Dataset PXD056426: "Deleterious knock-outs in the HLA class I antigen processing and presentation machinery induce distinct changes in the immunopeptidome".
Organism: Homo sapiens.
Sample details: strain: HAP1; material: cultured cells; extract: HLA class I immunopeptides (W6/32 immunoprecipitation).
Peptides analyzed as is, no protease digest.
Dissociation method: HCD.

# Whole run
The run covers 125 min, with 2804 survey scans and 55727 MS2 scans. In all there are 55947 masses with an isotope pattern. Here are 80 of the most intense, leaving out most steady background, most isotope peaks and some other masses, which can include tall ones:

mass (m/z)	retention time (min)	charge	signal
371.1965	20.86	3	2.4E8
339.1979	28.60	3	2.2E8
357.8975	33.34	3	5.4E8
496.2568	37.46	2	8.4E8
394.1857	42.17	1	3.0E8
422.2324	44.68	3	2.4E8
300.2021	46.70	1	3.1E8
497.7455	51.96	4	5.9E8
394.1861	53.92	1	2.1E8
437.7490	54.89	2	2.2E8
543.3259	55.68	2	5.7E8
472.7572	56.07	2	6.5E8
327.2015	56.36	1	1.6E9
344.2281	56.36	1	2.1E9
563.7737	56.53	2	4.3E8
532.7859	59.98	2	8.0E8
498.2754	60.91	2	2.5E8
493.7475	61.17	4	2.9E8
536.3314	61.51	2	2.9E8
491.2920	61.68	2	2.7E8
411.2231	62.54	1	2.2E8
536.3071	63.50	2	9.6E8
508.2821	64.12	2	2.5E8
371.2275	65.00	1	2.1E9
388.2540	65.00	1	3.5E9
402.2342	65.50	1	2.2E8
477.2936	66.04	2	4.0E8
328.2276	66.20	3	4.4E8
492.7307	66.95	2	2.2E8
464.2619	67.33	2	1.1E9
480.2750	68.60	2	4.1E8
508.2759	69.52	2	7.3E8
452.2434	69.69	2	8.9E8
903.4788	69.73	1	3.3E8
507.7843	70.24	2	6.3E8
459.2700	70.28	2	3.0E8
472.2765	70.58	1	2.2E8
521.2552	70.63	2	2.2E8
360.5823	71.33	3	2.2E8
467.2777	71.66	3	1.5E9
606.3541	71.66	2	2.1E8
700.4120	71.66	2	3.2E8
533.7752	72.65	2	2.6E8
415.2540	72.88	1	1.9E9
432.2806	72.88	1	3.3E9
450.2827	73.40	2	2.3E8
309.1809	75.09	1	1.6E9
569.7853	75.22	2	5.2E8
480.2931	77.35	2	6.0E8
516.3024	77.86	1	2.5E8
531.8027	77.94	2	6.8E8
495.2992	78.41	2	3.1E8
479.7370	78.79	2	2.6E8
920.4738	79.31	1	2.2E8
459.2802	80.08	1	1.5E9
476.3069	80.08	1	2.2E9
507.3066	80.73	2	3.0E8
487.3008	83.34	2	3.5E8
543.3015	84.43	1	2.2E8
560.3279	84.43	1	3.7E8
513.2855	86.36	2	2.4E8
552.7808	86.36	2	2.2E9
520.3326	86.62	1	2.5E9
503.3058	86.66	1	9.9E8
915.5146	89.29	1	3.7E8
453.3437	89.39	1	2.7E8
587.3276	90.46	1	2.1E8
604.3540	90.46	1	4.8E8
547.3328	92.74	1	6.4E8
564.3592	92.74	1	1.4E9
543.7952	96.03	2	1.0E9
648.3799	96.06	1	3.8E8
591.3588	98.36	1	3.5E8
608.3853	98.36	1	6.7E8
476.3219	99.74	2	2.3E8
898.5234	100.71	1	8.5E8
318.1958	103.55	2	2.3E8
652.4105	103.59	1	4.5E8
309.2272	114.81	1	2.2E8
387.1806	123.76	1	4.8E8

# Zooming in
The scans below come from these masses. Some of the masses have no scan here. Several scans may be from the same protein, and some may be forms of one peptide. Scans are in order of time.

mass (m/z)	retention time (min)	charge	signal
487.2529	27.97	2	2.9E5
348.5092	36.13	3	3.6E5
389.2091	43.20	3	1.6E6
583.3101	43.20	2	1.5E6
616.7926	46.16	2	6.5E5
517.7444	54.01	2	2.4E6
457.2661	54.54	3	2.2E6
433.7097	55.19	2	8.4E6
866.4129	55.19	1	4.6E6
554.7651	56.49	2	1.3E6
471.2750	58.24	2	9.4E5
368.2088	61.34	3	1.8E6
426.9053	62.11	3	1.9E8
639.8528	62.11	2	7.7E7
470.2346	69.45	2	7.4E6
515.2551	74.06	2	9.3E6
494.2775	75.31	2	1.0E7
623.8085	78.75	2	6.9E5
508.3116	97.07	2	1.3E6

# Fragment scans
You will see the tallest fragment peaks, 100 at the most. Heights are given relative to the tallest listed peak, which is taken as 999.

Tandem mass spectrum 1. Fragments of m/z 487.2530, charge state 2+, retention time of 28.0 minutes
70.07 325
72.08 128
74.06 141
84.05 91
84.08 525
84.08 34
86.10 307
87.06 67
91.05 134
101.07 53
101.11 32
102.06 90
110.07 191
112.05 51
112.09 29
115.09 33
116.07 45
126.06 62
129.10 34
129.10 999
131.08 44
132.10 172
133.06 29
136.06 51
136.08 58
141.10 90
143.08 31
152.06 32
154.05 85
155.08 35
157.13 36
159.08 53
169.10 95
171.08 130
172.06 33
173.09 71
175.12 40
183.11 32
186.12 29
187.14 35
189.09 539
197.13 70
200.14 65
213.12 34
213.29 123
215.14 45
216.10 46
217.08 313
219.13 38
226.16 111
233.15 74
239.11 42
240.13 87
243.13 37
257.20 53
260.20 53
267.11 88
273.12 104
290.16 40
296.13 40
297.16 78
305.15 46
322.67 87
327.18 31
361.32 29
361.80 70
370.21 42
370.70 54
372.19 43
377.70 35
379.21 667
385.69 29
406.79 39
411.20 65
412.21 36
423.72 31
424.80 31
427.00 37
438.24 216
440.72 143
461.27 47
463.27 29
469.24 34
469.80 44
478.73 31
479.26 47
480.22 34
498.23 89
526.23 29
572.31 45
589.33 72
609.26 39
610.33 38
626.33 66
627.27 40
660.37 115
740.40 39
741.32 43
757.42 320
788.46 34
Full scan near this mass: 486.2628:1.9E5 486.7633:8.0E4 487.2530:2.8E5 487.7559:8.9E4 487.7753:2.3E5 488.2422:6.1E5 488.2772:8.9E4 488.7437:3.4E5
Best hit: SEPAQNSKL
Assignment confidence: 99%
Also possible: none close
Source protein: Retroelement silencing factor 1 (RESF1, Q9HCM1)
Matched peaks:
70.07,imm(P)
84.05,imm(E-H2O)
84.08,imm(K-NH3)
86.10,imm(L/I)
87.06,imm(N)
101.07,imm(Q)
101.11,imm(K)
102.06,imm(E)
132.10,y1
189.09,a2
217.08,b2
260.20,y2
297.16,internal-PAQ
370.21,y7-H2O²⁺
370.70,y7-NH3²⁺
379.21,y7²⁺
411.20,internal-PAQN
461.27,y4
498.23,internal-PAQNS
572.31,y5-NH3
589.33,y5
609.26,b6-H2O
626.33,internal-PAQNSK
627.27,b6
660.37,y6
740.40,y7-NH3
757.42,y7

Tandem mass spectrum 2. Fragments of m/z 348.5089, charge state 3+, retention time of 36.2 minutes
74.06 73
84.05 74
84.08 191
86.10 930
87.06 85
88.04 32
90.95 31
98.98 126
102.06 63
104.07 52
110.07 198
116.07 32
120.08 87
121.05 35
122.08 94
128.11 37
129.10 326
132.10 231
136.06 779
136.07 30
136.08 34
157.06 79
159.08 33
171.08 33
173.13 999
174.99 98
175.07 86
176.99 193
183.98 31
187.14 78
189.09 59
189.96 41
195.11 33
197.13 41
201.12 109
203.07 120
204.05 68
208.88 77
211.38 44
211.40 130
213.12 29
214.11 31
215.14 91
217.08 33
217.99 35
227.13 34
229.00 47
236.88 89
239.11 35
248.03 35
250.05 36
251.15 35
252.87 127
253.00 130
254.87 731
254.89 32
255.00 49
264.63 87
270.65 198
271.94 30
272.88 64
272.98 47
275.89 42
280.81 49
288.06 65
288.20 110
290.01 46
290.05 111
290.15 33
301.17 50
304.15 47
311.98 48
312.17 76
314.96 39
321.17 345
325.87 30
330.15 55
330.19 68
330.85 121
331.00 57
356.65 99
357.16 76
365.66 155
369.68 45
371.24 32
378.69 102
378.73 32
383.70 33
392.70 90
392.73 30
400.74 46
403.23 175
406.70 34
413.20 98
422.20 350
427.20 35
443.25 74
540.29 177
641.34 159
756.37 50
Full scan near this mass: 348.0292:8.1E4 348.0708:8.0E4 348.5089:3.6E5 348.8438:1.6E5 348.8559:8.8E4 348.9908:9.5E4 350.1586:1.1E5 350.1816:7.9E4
Best hit: SLSDTHDRL
Assignment confidence: 99%
Also possible: none close
Source protein: DNA repair and recombination protein RAD54-like (RAD54L, Q92698)
Matched peaks:
74.06,imm(T)
86.10,imm(L/I)
88.04,imm(D)
110.07,imm(H)
132.10,y1
173.13,a2
201.12,b2
270.65,y4²⁺
288.20,y2
312.17,y5-H2O²⁺
321.17,y5²⁺
369.68,y6-H2O²⁺
378.69,y6²⁺
403.23,y3
413.20,y7-H2O²⁺
422.20,y7²⁺
540.29,y4
641.34,y5
756.37,y6

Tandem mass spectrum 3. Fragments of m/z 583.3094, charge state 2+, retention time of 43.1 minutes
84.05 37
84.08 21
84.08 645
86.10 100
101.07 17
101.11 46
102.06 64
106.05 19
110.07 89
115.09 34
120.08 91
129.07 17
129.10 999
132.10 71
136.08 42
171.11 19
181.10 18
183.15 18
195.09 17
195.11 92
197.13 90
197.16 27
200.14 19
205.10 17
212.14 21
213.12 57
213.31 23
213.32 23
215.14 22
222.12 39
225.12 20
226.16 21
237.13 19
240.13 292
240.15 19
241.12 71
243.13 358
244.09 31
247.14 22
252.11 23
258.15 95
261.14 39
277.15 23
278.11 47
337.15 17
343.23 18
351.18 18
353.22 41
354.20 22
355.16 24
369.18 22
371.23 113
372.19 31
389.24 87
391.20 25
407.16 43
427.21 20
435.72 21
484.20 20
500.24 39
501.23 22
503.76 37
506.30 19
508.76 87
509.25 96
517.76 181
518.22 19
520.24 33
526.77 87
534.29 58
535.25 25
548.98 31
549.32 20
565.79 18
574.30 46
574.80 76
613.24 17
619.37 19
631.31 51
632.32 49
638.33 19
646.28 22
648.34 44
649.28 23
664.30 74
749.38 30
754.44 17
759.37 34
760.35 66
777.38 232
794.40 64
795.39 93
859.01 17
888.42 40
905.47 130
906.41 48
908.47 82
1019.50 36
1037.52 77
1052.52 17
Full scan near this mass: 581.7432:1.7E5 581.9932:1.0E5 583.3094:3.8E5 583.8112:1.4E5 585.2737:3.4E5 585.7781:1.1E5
Best hit: KEIYNEKEL
Assignment confidence: 99%
Also possible: none close
Source protein: Eukaryotic translation initiation factor 3 subunit E (EIF3E, P60228)
Matched peaks:
84.05,imm(E-H2O)
84.08,imm(K-NH3)
86.10,imm(L/I)
101.11,a1
102.06,imm(E)
132.10,y1
136.08,imm(Y)
240.13,b2-H2O
241.12,b2-NH3
243.13,y2-H2O
244.09,internal-NE
258.15,b2
261.14,y2
277.15,internal-IY
278.11,internal-YN
343.23,a3
353.22,b3-H2O
354.20,b3-NH3
371.23,b3
372.19,internal-NEK
389.24,y3
391.20,internal-IYN
407.16,internal-YNE
501.23,internal-NEKE
506.30,a4
508.76,b8-H2O²⁺
509.25,b8-NH3²⁺
517.76,b8²⁺
520.24,internal-EIYN
534.29,b4
535.25,internal-YNEK
574.30,precursor-H2O²⁺
574.80,precursor-NH3²⁺
631.31,b5-NH3
632.32,y5
648.34,b5
749.38,a6
759.37,b6-H2O
760.35,b6-NH3
777.38,b6
795.39,y6
905.47,b7
908.47,y7
1019.50,y8-H2O
1037.52,y8

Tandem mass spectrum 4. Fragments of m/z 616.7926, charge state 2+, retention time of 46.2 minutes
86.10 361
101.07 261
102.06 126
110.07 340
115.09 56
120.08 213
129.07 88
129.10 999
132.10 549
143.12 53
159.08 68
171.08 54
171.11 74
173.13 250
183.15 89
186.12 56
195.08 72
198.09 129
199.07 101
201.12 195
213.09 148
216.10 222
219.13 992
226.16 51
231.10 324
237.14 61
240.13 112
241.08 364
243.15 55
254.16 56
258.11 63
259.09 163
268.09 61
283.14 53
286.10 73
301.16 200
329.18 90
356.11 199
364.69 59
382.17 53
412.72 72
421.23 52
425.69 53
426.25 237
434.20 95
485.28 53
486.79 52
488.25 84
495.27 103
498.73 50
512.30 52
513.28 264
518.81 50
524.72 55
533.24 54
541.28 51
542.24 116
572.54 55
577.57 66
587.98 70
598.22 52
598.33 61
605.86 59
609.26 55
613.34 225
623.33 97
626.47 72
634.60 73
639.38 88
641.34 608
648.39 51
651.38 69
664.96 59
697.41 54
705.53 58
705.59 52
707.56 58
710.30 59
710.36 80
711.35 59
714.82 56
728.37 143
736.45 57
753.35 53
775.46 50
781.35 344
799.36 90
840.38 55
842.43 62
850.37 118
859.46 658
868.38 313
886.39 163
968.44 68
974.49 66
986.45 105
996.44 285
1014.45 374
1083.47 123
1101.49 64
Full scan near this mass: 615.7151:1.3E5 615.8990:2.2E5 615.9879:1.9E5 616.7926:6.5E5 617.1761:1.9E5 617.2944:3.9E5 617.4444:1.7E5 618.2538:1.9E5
Best hit: EEDPRTASQSL
Assignment confidence: 99%
Also possible: none close
Source protein: DNA-binding protein SATB2 (SATB2, Q9UPW6)
Matched peaks:
86.10,imm(L/I)
101.07,imm(Q)
102.06,a1
132.10,y1
159.08,internal-AS
198.09,internal-SQ-H2O
201.12,y2-H2O
213.09,internal-DP
216.10,internal-SQ
219.13,y2
231.10,a2
241.08,b2-H2O
254.16,internal-PR
259.09,b2
329.18,y3-H2O
356.11,b3-H2O
421.23,y8-H2O²⁺
426.25,internal-PRTA
498.73,b9-H2O²⁺
513.28,internal-PRTAS
542.24,b10-H2O²⁺
609.26,b5-H2O
641.34,internal-PRTASQ
781.35,b7-H2O
799.36,b7
842.43,y8-NH3
859.46,y8
868.38,b8-H2O
886.39,b8
974.49,y9
986.45,a9
996.44,b9-H2O
1014.45,b9
1083.47,b10-H2O
1101.49,b10

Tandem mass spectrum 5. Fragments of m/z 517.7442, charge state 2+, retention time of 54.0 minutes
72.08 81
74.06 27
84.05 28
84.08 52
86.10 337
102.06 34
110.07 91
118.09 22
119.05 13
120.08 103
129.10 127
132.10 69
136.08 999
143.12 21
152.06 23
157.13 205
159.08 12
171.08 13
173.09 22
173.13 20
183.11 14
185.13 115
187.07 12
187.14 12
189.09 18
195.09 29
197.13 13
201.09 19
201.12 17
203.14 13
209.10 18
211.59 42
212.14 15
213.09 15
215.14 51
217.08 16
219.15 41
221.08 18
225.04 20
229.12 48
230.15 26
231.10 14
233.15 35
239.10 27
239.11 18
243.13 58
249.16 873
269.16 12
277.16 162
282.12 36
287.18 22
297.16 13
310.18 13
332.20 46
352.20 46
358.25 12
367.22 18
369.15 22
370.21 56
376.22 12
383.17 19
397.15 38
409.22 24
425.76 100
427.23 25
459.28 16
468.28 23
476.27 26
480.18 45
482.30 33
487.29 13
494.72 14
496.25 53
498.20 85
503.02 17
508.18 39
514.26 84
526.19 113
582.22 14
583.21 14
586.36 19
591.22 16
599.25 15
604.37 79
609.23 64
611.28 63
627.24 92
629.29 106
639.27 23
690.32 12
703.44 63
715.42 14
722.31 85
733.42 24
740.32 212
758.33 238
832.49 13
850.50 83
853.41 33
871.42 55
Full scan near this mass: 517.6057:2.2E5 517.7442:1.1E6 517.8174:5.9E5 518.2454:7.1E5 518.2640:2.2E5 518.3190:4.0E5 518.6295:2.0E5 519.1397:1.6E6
Best hit: YLEDSGHTL
Assignment confidence: 99%
Also possible: none close
Source protein: Peroxiredoxin-4 (PRDX4, Q13162)
Matched peaks:
74.06,imm(T)
84.05,imm(E-H2O)
86.10,imm(L/I)
102.06,imm(E)
110.07,imm(H)
132.10,y1
136.08,imm(Y)
195.09,internal-GH
215.14,y2-H2O
233.15,y2
239.11,internal-HT
243.13,internal-LE
249.16,a2
277.16,b2
282.12,internal-SGH
352.20,y3-H2O
370.21,y3
383.17,internal-SGHT
397.15,internal-DSGH
409.22,y4-H2O
427.23,y4
496.25,y5-H2O
514.26,y5
611.28,y6-H2O
629.29,y6
740.32,y7-H2O
758.33,y7
853.41,y8-H2O
871.42,y8

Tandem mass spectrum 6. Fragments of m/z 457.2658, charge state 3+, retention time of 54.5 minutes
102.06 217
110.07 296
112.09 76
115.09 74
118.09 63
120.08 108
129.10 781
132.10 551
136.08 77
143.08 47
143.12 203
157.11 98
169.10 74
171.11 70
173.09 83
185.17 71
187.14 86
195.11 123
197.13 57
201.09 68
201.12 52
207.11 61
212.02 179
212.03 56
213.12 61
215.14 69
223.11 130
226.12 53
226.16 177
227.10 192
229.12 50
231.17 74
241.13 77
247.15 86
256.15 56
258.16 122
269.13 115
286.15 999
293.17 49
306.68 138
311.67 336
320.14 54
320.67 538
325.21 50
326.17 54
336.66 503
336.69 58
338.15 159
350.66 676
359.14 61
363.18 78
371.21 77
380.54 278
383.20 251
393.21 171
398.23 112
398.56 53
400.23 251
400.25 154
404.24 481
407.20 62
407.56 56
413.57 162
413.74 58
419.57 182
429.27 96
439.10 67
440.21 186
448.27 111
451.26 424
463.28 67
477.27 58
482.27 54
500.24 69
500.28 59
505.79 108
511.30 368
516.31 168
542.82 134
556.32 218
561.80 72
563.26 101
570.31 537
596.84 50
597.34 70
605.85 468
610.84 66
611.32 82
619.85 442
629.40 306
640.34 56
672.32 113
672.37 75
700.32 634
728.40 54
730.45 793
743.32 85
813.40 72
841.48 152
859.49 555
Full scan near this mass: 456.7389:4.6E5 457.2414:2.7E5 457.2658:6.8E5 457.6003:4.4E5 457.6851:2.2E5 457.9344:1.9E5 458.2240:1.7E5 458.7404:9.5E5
Best hit: REPKETLREVL
Assignment confidence: 99%
Also possible: none close
Source protein: Intraflagellar transport protein 56 (IFT56, A0AVF1)
Matched peaks:
102.06,imm(E)
112.09,imm(R-NH3)
132.10,y1
187.14,internal-TL-CO
197.13,internal-TL-H2O
201.12,internal-EV-CO
215.14,internal-TL
226.16,internal-PK
227.10,internal-EP
229.12,internal-EV
231.17,y2
247.15,b4-H2O²⁺
256.15,b4²⁺
258.16,a2
269.13,b2-NH3
286.15,b2
311.67,b5-H2O²⁺
320.67,b5²⁺
383.20,b3
451.26,precursor-H2O³⁺
500.28,internal-ETLR
505.79,b8²⁺
511.30,b4
516.31,y4
542.82,y9²⁺
561.80,b9-NH3²⁺
570.31,b9²⁺
610.84,b10-H2O²⁺
619.85,b10²⁺
629.40,y5
640.34,b5
730.45,y6
841.48,y7-H2O
859.49,y7

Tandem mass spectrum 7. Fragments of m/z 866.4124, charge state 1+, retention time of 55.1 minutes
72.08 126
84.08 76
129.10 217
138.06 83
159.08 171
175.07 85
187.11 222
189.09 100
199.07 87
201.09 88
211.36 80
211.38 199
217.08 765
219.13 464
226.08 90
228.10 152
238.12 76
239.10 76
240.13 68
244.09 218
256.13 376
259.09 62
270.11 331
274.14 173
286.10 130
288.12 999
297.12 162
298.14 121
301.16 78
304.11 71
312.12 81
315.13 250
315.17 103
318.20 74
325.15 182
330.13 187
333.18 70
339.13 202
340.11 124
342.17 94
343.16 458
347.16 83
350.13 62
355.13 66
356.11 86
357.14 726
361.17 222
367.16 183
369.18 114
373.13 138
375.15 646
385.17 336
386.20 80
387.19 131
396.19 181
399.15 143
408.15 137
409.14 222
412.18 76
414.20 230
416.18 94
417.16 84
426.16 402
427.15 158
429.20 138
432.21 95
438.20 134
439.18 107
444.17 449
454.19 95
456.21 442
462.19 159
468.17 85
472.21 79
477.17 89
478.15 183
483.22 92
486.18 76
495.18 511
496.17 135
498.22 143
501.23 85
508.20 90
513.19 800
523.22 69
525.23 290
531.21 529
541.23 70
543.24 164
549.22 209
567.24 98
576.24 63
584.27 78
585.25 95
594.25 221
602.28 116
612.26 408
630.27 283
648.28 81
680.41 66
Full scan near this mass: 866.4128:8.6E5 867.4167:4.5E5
Best hit: SEASSSVSI
Assignment confidence: 99%
Also possible: none close
Source protein: Lamin-B1 (LMNB1, P20700)
Matched peaks:
72.08,imm(V)
189.09,a2
217.08,b2
219.13,y2
256.13,internal-SSV-H2O
274.14,internal-SSV
288.12,b3
318.20,y3
347.16,a4
357.14,b4-H2O
361.17,internal-SSSV
375.15,b4
444.17,b5-H2O
462.19,b5
531.21,b6-H2O
549.22,b6
630.27,b7-H2O
648.28,b7

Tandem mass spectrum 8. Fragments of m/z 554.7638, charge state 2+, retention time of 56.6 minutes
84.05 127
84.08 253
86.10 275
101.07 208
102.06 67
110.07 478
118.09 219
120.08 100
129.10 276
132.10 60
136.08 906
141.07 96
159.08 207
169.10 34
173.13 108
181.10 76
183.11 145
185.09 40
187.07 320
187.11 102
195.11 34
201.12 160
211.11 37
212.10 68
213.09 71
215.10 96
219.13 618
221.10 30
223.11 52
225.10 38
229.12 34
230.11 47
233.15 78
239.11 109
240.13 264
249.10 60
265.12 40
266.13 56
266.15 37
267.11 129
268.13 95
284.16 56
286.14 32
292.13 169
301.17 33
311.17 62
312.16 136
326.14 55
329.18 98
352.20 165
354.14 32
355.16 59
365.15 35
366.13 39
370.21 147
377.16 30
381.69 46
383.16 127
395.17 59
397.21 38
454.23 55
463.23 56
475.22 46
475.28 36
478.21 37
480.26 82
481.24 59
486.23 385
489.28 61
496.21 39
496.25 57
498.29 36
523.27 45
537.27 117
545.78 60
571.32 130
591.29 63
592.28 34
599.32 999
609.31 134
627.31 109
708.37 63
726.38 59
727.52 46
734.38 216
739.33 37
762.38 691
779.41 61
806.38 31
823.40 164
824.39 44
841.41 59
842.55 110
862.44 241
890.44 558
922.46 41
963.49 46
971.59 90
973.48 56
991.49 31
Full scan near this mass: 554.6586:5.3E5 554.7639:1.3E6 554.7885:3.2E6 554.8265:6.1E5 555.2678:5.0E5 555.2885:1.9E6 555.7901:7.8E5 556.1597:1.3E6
Best hit: no confident match

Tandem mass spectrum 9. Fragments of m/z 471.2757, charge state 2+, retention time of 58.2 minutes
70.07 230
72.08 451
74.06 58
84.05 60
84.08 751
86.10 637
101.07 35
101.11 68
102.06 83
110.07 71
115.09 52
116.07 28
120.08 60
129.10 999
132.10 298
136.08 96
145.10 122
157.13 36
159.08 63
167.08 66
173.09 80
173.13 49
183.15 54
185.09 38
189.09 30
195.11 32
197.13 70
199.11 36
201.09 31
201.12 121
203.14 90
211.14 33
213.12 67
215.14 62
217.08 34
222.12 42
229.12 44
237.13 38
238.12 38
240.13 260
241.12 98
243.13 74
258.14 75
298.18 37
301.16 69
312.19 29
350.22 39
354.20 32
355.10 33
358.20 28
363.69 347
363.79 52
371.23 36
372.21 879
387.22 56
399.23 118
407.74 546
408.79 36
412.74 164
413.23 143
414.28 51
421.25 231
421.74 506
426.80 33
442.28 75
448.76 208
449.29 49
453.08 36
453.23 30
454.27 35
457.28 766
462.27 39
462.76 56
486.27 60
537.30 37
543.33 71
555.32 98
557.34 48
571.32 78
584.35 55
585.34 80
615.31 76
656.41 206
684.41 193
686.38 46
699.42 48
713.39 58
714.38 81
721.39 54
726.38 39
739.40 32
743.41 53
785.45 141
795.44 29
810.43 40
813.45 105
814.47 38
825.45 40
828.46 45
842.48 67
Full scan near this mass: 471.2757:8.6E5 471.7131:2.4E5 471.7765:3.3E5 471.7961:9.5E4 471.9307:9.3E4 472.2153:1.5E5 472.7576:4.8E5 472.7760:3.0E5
Best hit: SLGAKGAAGPL
Assignment confidence: 55%
Also possible: VGTQGKPAIA (prob. 15%); another sequence or form (prob. 30%)
Different peptides fit this precursor.
Source protein: Telomerase reverse transcriptase (TERT, O14746), if the peptide is right
Matched peaks (best match):
70.07,imm(P)
84.08,imm(K-NH3)
86.10,imm(L/I)
101.11,imm(K)
132.10,y1
173.13,a2
201.12,b2
211.14,y2-H2O
240.13,b3-H2O
258.14,b3
457.28,b5
462.27,precursor-H2O²⁺
462.76,precursor-NH3²⁺
557.34,a7
585.34,b7
684.41,y8
713.39,b9

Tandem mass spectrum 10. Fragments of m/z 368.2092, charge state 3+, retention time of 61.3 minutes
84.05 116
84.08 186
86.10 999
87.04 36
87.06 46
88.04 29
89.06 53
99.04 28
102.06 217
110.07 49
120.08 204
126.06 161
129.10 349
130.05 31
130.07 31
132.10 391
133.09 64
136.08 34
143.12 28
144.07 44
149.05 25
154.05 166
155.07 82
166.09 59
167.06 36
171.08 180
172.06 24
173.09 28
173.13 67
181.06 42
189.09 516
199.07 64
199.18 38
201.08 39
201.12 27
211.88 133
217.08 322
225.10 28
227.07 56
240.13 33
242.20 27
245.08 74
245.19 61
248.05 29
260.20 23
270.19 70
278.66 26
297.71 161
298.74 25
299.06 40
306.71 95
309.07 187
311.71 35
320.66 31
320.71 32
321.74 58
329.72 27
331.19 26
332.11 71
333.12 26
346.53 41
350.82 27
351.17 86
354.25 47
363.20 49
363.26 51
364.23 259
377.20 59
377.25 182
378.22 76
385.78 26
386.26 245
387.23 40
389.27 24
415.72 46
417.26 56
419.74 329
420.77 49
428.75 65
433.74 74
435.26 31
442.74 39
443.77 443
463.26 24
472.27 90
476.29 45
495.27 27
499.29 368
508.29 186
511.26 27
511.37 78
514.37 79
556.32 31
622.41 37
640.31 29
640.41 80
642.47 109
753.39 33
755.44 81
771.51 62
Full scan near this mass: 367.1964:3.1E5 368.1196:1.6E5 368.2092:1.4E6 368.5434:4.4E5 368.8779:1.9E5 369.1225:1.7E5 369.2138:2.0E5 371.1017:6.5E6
Best hit: SEDEKRLLL
Assignment confidence: 99%
Also possible: none close
Source protein: 3-phosphoinositide-dependent protein kinase 1 (PDPK1, O15530)
Matched peaks:
84.05,imm(E-H2O)
84.08,imm(K-NH3)
86.10,imm(L/I)
88.04,imm(D)
102.06,imm(E)
132.10,y1
189.09,a2
199.07,b2-H2O
217.08,b2
227.07,internal-ED-H2O
242.20,internal-RL-CO
245.08,internal-ED
245.19,y2
270.19,internal-RL
321.74,y5²⁺
332.11,b3
377.25,y6-H2O²⁺
386.26,y6²⁺
435.26,y7-NH3²⁺
443.77,y7²⁺
499.29,y8-H2O²⁺
508.29,y8²⁺
511.37,internal-KRLL
514.37,y4
642.47,y5
771.51,y6

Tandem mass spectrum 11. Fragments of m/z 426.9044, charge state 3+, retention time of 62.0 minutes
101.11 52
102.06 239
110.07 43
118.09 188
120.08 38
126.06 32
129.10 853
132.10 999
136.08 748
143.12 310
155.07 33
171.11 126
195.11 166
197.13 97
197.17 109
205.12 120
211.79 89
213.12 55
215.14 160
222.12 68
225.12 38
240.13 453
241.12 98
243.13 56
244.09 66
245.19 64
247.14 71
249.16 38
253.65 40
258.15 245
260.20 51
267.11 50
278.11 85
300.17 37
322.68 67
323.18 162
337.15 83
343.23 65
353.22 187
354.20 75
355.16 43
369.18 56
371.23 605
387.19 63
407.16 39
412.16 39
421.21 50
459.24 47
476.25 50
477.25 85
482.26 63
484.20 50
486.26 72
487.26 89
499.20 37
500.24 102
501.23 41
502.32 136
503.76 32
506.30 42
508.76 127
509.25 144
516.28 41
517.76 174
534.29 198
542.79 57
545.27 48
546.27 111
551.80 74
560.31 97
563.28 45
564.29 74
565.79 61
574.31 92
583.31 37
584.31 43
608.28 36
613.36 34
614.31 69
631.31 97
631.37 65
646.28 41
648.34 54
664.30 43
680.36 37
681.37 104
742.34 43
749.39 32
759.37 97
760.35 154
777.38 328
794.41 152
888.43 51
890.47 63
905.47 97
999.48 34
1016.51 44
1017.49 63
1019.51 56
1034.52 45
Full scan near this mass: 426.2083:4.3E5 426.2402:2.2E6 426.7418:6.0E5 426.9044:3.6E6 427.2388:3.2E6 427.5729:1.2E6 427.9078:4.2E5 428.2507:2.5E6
Relative to scan 3, the neutral mass is about 113.09 Da heavier. The peaks in common include scan 3's b2, b3, b4, b5, b6, b7, b8²⁺ and y1. Shifted by that mass: scan 3's y3 to 502.32 (y4 here).
Best hit: KEIYNEKELL
Assignment confidence: 99%
Also possible: none close
Source protein: Eukaryotic translation initiation factor 3 subunit E (EIF3E, P60228)
Matched peaks:
101.11,a1
102.06,imm(E)
132.10,y1
136.08,imm(Y)
215.14,internal-EI-CO
225.12,internal-EI-H2O
240.13,b2-H2O
241.12,b2-NH3
243.13,internal-EI
244.09,internal-NE
245.19,y2
258.15,b2
278.11,internal-YN
343.23,a3
353.22,b3-H2O
354.20,b3-NH3
369.18,internal-EKE-H2O
371.23,b3
387.19,internal-EKE
407.16,internal-YNE
501.23,internal-NEKE
502.32,y4
506.30,a4
508.76,b8-H2O²⁺
509.25,b8-NH3²⁺
516.28,b4-H2O
517.76,b8²⁺
534.29,b4
565.79,b9-NH3²⁺
574.31,b9²⁺
613.36,y5-H2O
631.31,b5-NH3
631.37,y5
648.34,b5
749.39,a6
759.37,b6-H2O
760.35,b6-NH3
777.38,b6
890.47,y7-H2O
905.47,b7
1016.51,b8-H2O
1017.49,b8-NH3
1034.52,b8

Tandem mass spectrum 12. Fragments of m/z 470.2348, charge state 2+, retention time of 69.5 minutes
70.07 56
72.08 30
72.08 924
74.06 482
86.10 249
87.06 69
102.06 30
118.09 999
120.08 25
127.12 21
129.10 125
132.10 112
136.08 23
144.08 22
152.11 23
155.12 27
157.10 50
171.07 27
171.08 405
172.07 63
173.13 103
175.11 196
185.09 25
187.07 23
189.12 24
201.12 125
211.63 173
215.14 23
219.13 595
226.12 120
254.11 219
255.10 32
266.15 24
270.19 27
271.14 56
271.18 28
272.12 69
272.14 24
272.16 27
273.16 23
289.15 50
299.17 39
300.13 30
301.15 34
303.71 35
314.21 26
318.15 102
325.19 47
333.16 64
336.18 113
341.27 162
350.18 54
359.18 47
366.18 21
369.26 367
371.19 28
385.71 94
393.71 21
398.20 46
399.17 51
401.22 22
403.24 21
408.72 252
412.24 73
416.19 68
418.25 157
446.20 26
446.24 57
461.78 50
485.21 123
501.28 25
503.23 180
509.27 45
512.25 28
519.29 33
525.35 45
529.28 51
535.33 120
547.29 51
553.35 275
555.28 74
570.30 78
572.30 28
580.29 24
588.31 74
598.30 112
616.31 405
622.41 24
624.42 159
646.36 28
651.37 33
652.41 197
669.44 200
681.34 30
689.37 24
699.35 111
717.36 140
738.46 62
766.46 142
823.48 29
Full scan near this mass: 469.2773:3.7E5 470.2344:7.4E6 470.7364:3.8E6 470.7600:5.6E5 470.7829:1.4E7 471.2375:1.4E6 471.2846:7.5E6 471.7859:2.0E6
Best hit: not identified
A peptide near this m/z would explain some peaks: RLVPSVNGV [z=2] - y1 118.09, y2 175.11, b2 270.19, y3 289.15, b3 369.26, b5 553.35, y6 572.30, b6 652.41, b7 766.46, b8 823.48

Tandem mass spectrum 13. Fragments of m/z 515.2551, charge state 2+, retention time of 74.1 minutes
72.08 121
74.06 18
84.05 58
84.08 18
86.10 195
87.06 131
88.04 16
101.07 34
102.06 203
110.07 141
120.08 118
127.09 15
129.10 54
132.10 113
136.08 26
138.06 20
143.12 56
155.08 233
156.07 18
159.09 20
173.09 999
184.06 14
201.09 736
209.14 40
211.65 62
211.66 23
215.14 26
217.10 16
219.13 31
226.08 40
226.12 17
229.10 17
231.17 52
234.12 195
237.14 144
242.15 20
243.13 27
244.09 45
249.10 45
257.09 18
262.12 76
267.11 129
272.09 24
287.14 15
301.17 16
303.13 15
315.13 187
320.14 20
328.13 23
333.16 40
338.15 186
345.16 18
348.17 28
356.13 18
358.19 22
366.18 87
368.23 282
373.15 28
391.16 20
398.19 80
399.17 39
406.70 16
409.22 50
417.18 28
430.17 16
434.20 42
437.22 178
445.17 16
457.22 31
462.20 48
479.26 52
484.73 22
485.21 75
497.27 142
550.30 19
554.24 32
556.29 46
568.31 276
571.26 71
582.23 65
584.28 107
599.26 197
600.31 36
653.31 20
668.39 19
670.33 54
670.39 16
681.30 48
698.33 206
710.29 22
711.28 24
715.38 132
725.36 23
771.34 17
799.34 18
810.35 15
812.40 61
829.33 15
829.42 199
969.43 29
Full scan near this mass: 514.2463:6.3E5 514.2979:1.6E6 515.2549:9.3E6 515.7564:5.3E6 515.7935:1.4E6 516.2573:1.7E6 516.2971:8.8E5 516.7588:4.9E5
Best hit: AENFAEHVL
Assignment confidence: 99%
Also possible: none close
Source protein: Mitochondrial chaperone BCS1 (BCS1L, Q9Y276)
Matched peaks:
72.08,imm(V)
84.05,imm(E-H2O)
86.10,imm(L/I)
87.06,imm(N)
102.06,imm(E)
110.07,imm(H)
120.08,imm(F)
132.10,y1
173.09,a2
201.09,b2
209.14,internal-HV-CO
226.08,internal-EN-H2O
231.17,y2
234.12,internal-NF-CO
237.14,internal-HV
244.09,internal-EN
249.10,internal-EH-H2O
262.12,internal-NF
267.11,internal-EH
287.14,a3
315.13,b3
320.14,internal-AEH-H2O
333.16,internal-NFA
338.15,internal-AEH
348.17,internal-EHV-H2O
358.19,y6²⁺
366.18,internal-EHV
368.23,y3
391.16,b7-H2O²⁺
406.70,y7-NH3²⁺
434.20,a4
437.22,internal-AEHV
445.17,b4-NH3
462.20,b4
479.26,y4-H2O
485.21,internal-FAEH
497.27,y4
550.30,y5-H2O
568.31,y5
715.38,y6
771.34,a7
799.34,b7
812.40,y7-NH3
829.42,y7

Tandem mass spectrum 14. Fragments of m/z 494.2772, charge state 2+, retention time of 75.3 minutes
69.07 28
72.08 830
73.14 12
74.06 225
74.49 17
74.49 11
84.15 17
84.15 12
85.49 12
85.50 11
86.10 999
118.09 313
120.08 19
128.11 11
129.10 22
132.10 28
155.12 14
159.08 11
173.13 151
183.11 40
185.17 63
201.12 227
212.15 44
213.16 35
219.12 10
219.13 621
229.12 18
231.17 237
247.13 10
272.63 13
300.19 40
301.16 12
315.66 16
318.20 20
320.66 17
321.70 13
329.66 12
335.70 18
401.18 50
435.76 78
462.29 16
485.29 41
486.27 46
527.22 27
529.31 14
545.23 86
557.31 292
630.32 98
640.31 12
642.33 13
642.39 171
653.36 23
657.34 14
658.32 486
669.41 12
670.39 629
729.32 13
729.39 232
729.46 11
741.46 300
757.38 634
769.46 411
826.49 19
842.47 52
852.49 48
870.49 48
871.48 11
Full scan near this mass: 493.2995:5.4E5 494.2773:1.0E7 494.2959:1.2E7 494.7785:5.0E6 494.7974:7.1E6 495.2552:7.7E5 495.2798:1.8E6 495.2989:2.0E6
Best hit: REDGSIVIV
Assignment confidence: 99%
Also possible: none close
Source protein: WD repeat-containing protein 7 (WDR7, Q9Y4E6)
Matched peaks:
72.08,imm(V)
86.10,imm(L/I)
118.09,y1
173.13,internal-SI-CO
183.11,internal-SI-H2O
201.12,internal-SI
213.16,y2-H2O
231.17,y2
300.19,internal-SIV
320.66,b6-H2O²⁺
329.66,b6²⁺
401.18,b3
527.22,b5-H2O
545.23,b5
630.32,a6
640.31,b6-H2O
658.32,b6
729.39,a7
757.38,b7

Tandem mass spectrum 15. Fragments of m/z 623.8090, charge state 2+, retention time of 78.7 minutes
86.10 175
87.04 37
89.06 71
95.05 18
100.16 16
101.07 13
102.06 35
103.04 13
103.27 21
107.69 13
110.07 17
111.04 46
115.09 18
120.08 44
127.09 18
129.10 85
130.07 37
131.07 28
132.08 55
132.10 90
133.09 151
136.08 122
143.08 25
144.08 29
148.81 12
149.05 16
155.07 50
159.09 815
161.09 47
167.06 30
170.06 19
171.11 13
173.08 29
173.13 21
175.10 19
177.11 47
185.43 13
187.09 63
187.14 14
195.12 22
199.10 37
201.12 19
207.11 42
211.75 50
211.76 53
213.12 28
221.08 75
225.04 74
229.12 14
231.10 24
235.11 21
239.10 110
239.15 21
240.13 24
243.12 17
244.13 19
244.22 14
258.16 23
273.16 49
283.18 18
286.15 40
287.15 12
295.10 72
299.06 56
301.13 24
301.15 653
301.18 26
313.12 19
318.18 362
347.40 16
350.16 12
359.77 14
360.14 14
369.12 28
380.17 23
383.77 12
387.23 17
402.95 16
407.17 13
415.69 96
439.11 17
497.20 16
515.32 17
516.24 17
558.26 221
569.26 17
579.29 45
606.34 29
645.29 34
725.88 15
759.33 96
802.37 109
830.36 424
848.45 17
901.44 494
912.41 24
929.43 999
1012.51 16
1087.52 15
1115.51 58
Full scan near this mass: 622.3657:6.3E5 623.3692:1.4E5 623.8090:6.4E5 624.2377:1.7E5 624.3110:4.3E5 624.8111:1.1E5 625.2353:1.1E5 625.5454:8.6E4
Best hit: RETEENAVWI
Assignment confidence: 99%
Also possible: none close
Source protein: Centromere protein N (CENPN, Q96H22)
Matched peaks:
86.10,imm(L/I)
102.06,imm(E)
132.10,y1
159.09,imm(W)
171.11,internal-AV
231.10,internal-ET
286.15,b2
318.18,y2
360.14,internal-ETE
380.17,b6²⁺
407.17,b7-NH3²⁺
415.69,b7²⁺
516.24,b4
558.26,b9²⁺
645.29,b5
759.33,b6
802.37,a7
830.36,b7
901.44,a8
912.41,b8-NH3
929.43,b8
1087.52,a9
1115.51,b9

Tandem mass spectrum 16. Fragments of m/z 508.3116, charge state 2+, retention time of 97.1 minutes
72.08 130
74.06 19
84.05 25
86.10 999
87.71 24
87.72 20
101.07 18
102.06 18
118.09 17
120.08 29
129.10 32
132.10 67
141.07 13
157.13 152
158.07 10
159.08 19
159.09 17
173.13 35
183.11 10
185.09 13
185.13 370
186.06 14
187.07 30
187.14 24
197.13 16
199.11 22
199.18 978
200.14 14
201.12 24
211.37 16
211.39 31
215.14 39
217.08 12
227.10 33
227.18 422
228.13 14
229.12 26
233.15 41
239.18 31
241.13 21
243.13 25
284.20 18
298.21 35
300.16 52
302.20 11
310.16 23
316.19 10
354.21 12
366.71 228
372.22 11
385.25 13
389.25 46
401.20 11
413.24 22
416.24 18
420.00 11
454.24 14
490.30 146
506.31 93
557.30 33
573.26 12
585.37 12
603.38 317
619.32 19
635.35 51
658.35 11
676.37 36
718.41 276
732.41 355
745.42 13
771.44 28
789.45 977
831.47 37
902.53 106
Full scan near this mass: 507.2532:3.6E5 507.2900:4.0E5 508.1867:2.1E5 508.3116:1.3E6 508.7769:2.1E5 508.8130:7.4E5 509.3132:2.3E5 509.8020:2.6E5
Best hit: LLADLTRTL
Assignment confidence: 99%
Also possible: none close
Source protein: Serine/threonine-protein kinase DCLK1 (DCLK1, O15075)
Matched peaks:
74.06,imm(T)
86.10,imm(L/I)
132.10,y1
157.13,internal-LA-CO
159.08,internal-AD-CO
185.13,internal-LA
187.07,internal-AD
199.18,a2
201.12,internal-DL-CO
215.14,y2-H2O
227.18,b2
229.12,internal-DL
233.15,y2
298.21,b3
300.16,internal-LAD
302.20,y5²⁺
372.22,y3-NH3
385.25,a4
389.25,y3
401.20,internal-ADLT
413.24,b4
490.30,y4
585.37,y5-H2O
603.38,y5
718.41,y6
771.44,y7-H2O
789.45,y7
902.53,y8

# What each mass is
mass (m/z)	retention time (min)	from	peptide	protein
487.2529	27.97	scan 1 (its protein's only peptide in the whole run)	SEPAQNSKL	RESF1 (rests on one peptide)
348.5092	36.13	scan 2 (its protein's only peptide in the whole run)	SLSDTHDRL	RAD54L (rests on one peptide)
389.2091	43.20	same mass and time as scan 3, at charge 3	KEIYNEKEL	EIF3E
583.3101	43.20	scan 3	KEIYNEKEL	EIF3E
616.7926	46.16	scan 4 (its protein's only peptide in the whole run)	EEDPRTASQSL	SATB2 (rests on one peptide)
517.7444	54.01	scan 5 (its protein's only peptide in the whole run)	YLEDSGHTL	PRDX4 (rests on one peptide)
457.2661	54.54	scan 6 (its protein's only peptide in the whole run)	REPKETLREVL	IFT56 (rests on one peptide)
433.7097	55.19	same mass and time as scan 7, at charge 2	SEASSSVSI	LMNB1
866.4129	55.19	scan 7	SEASSSVSI	LMNB1
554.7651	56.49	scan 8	unknown	-
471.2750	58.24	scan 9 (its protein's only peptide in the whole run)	SLGAKGAAGPL (uncertain)	TERT, if the peptide is right (rests on one peptide)
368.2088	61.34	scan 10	SEDEKRLLL	PDPK1
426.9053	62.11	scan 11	KEIYNEKELL	EIF3E
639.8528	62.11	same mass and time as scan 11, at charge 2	KEIYNEKELL	EIF3E
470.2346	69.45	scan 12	unknown	-
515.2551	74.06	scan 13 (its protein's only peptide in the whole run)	AENFAEHVL	BCS1L (rests on one peptide)
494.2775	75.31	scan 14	REDGSIVIV	WDR7
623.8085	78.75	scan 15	RETEENAVWI	CENPN
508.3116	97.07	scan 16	LLADLTRTL	DCLK1

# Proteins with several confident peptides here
- Scans 3 and 11: 2 peptides of Eukaryotic translation initiation factor 3 subunit E (EIF3E, P60228). These scans cover residues 29-38 of its 445 residues.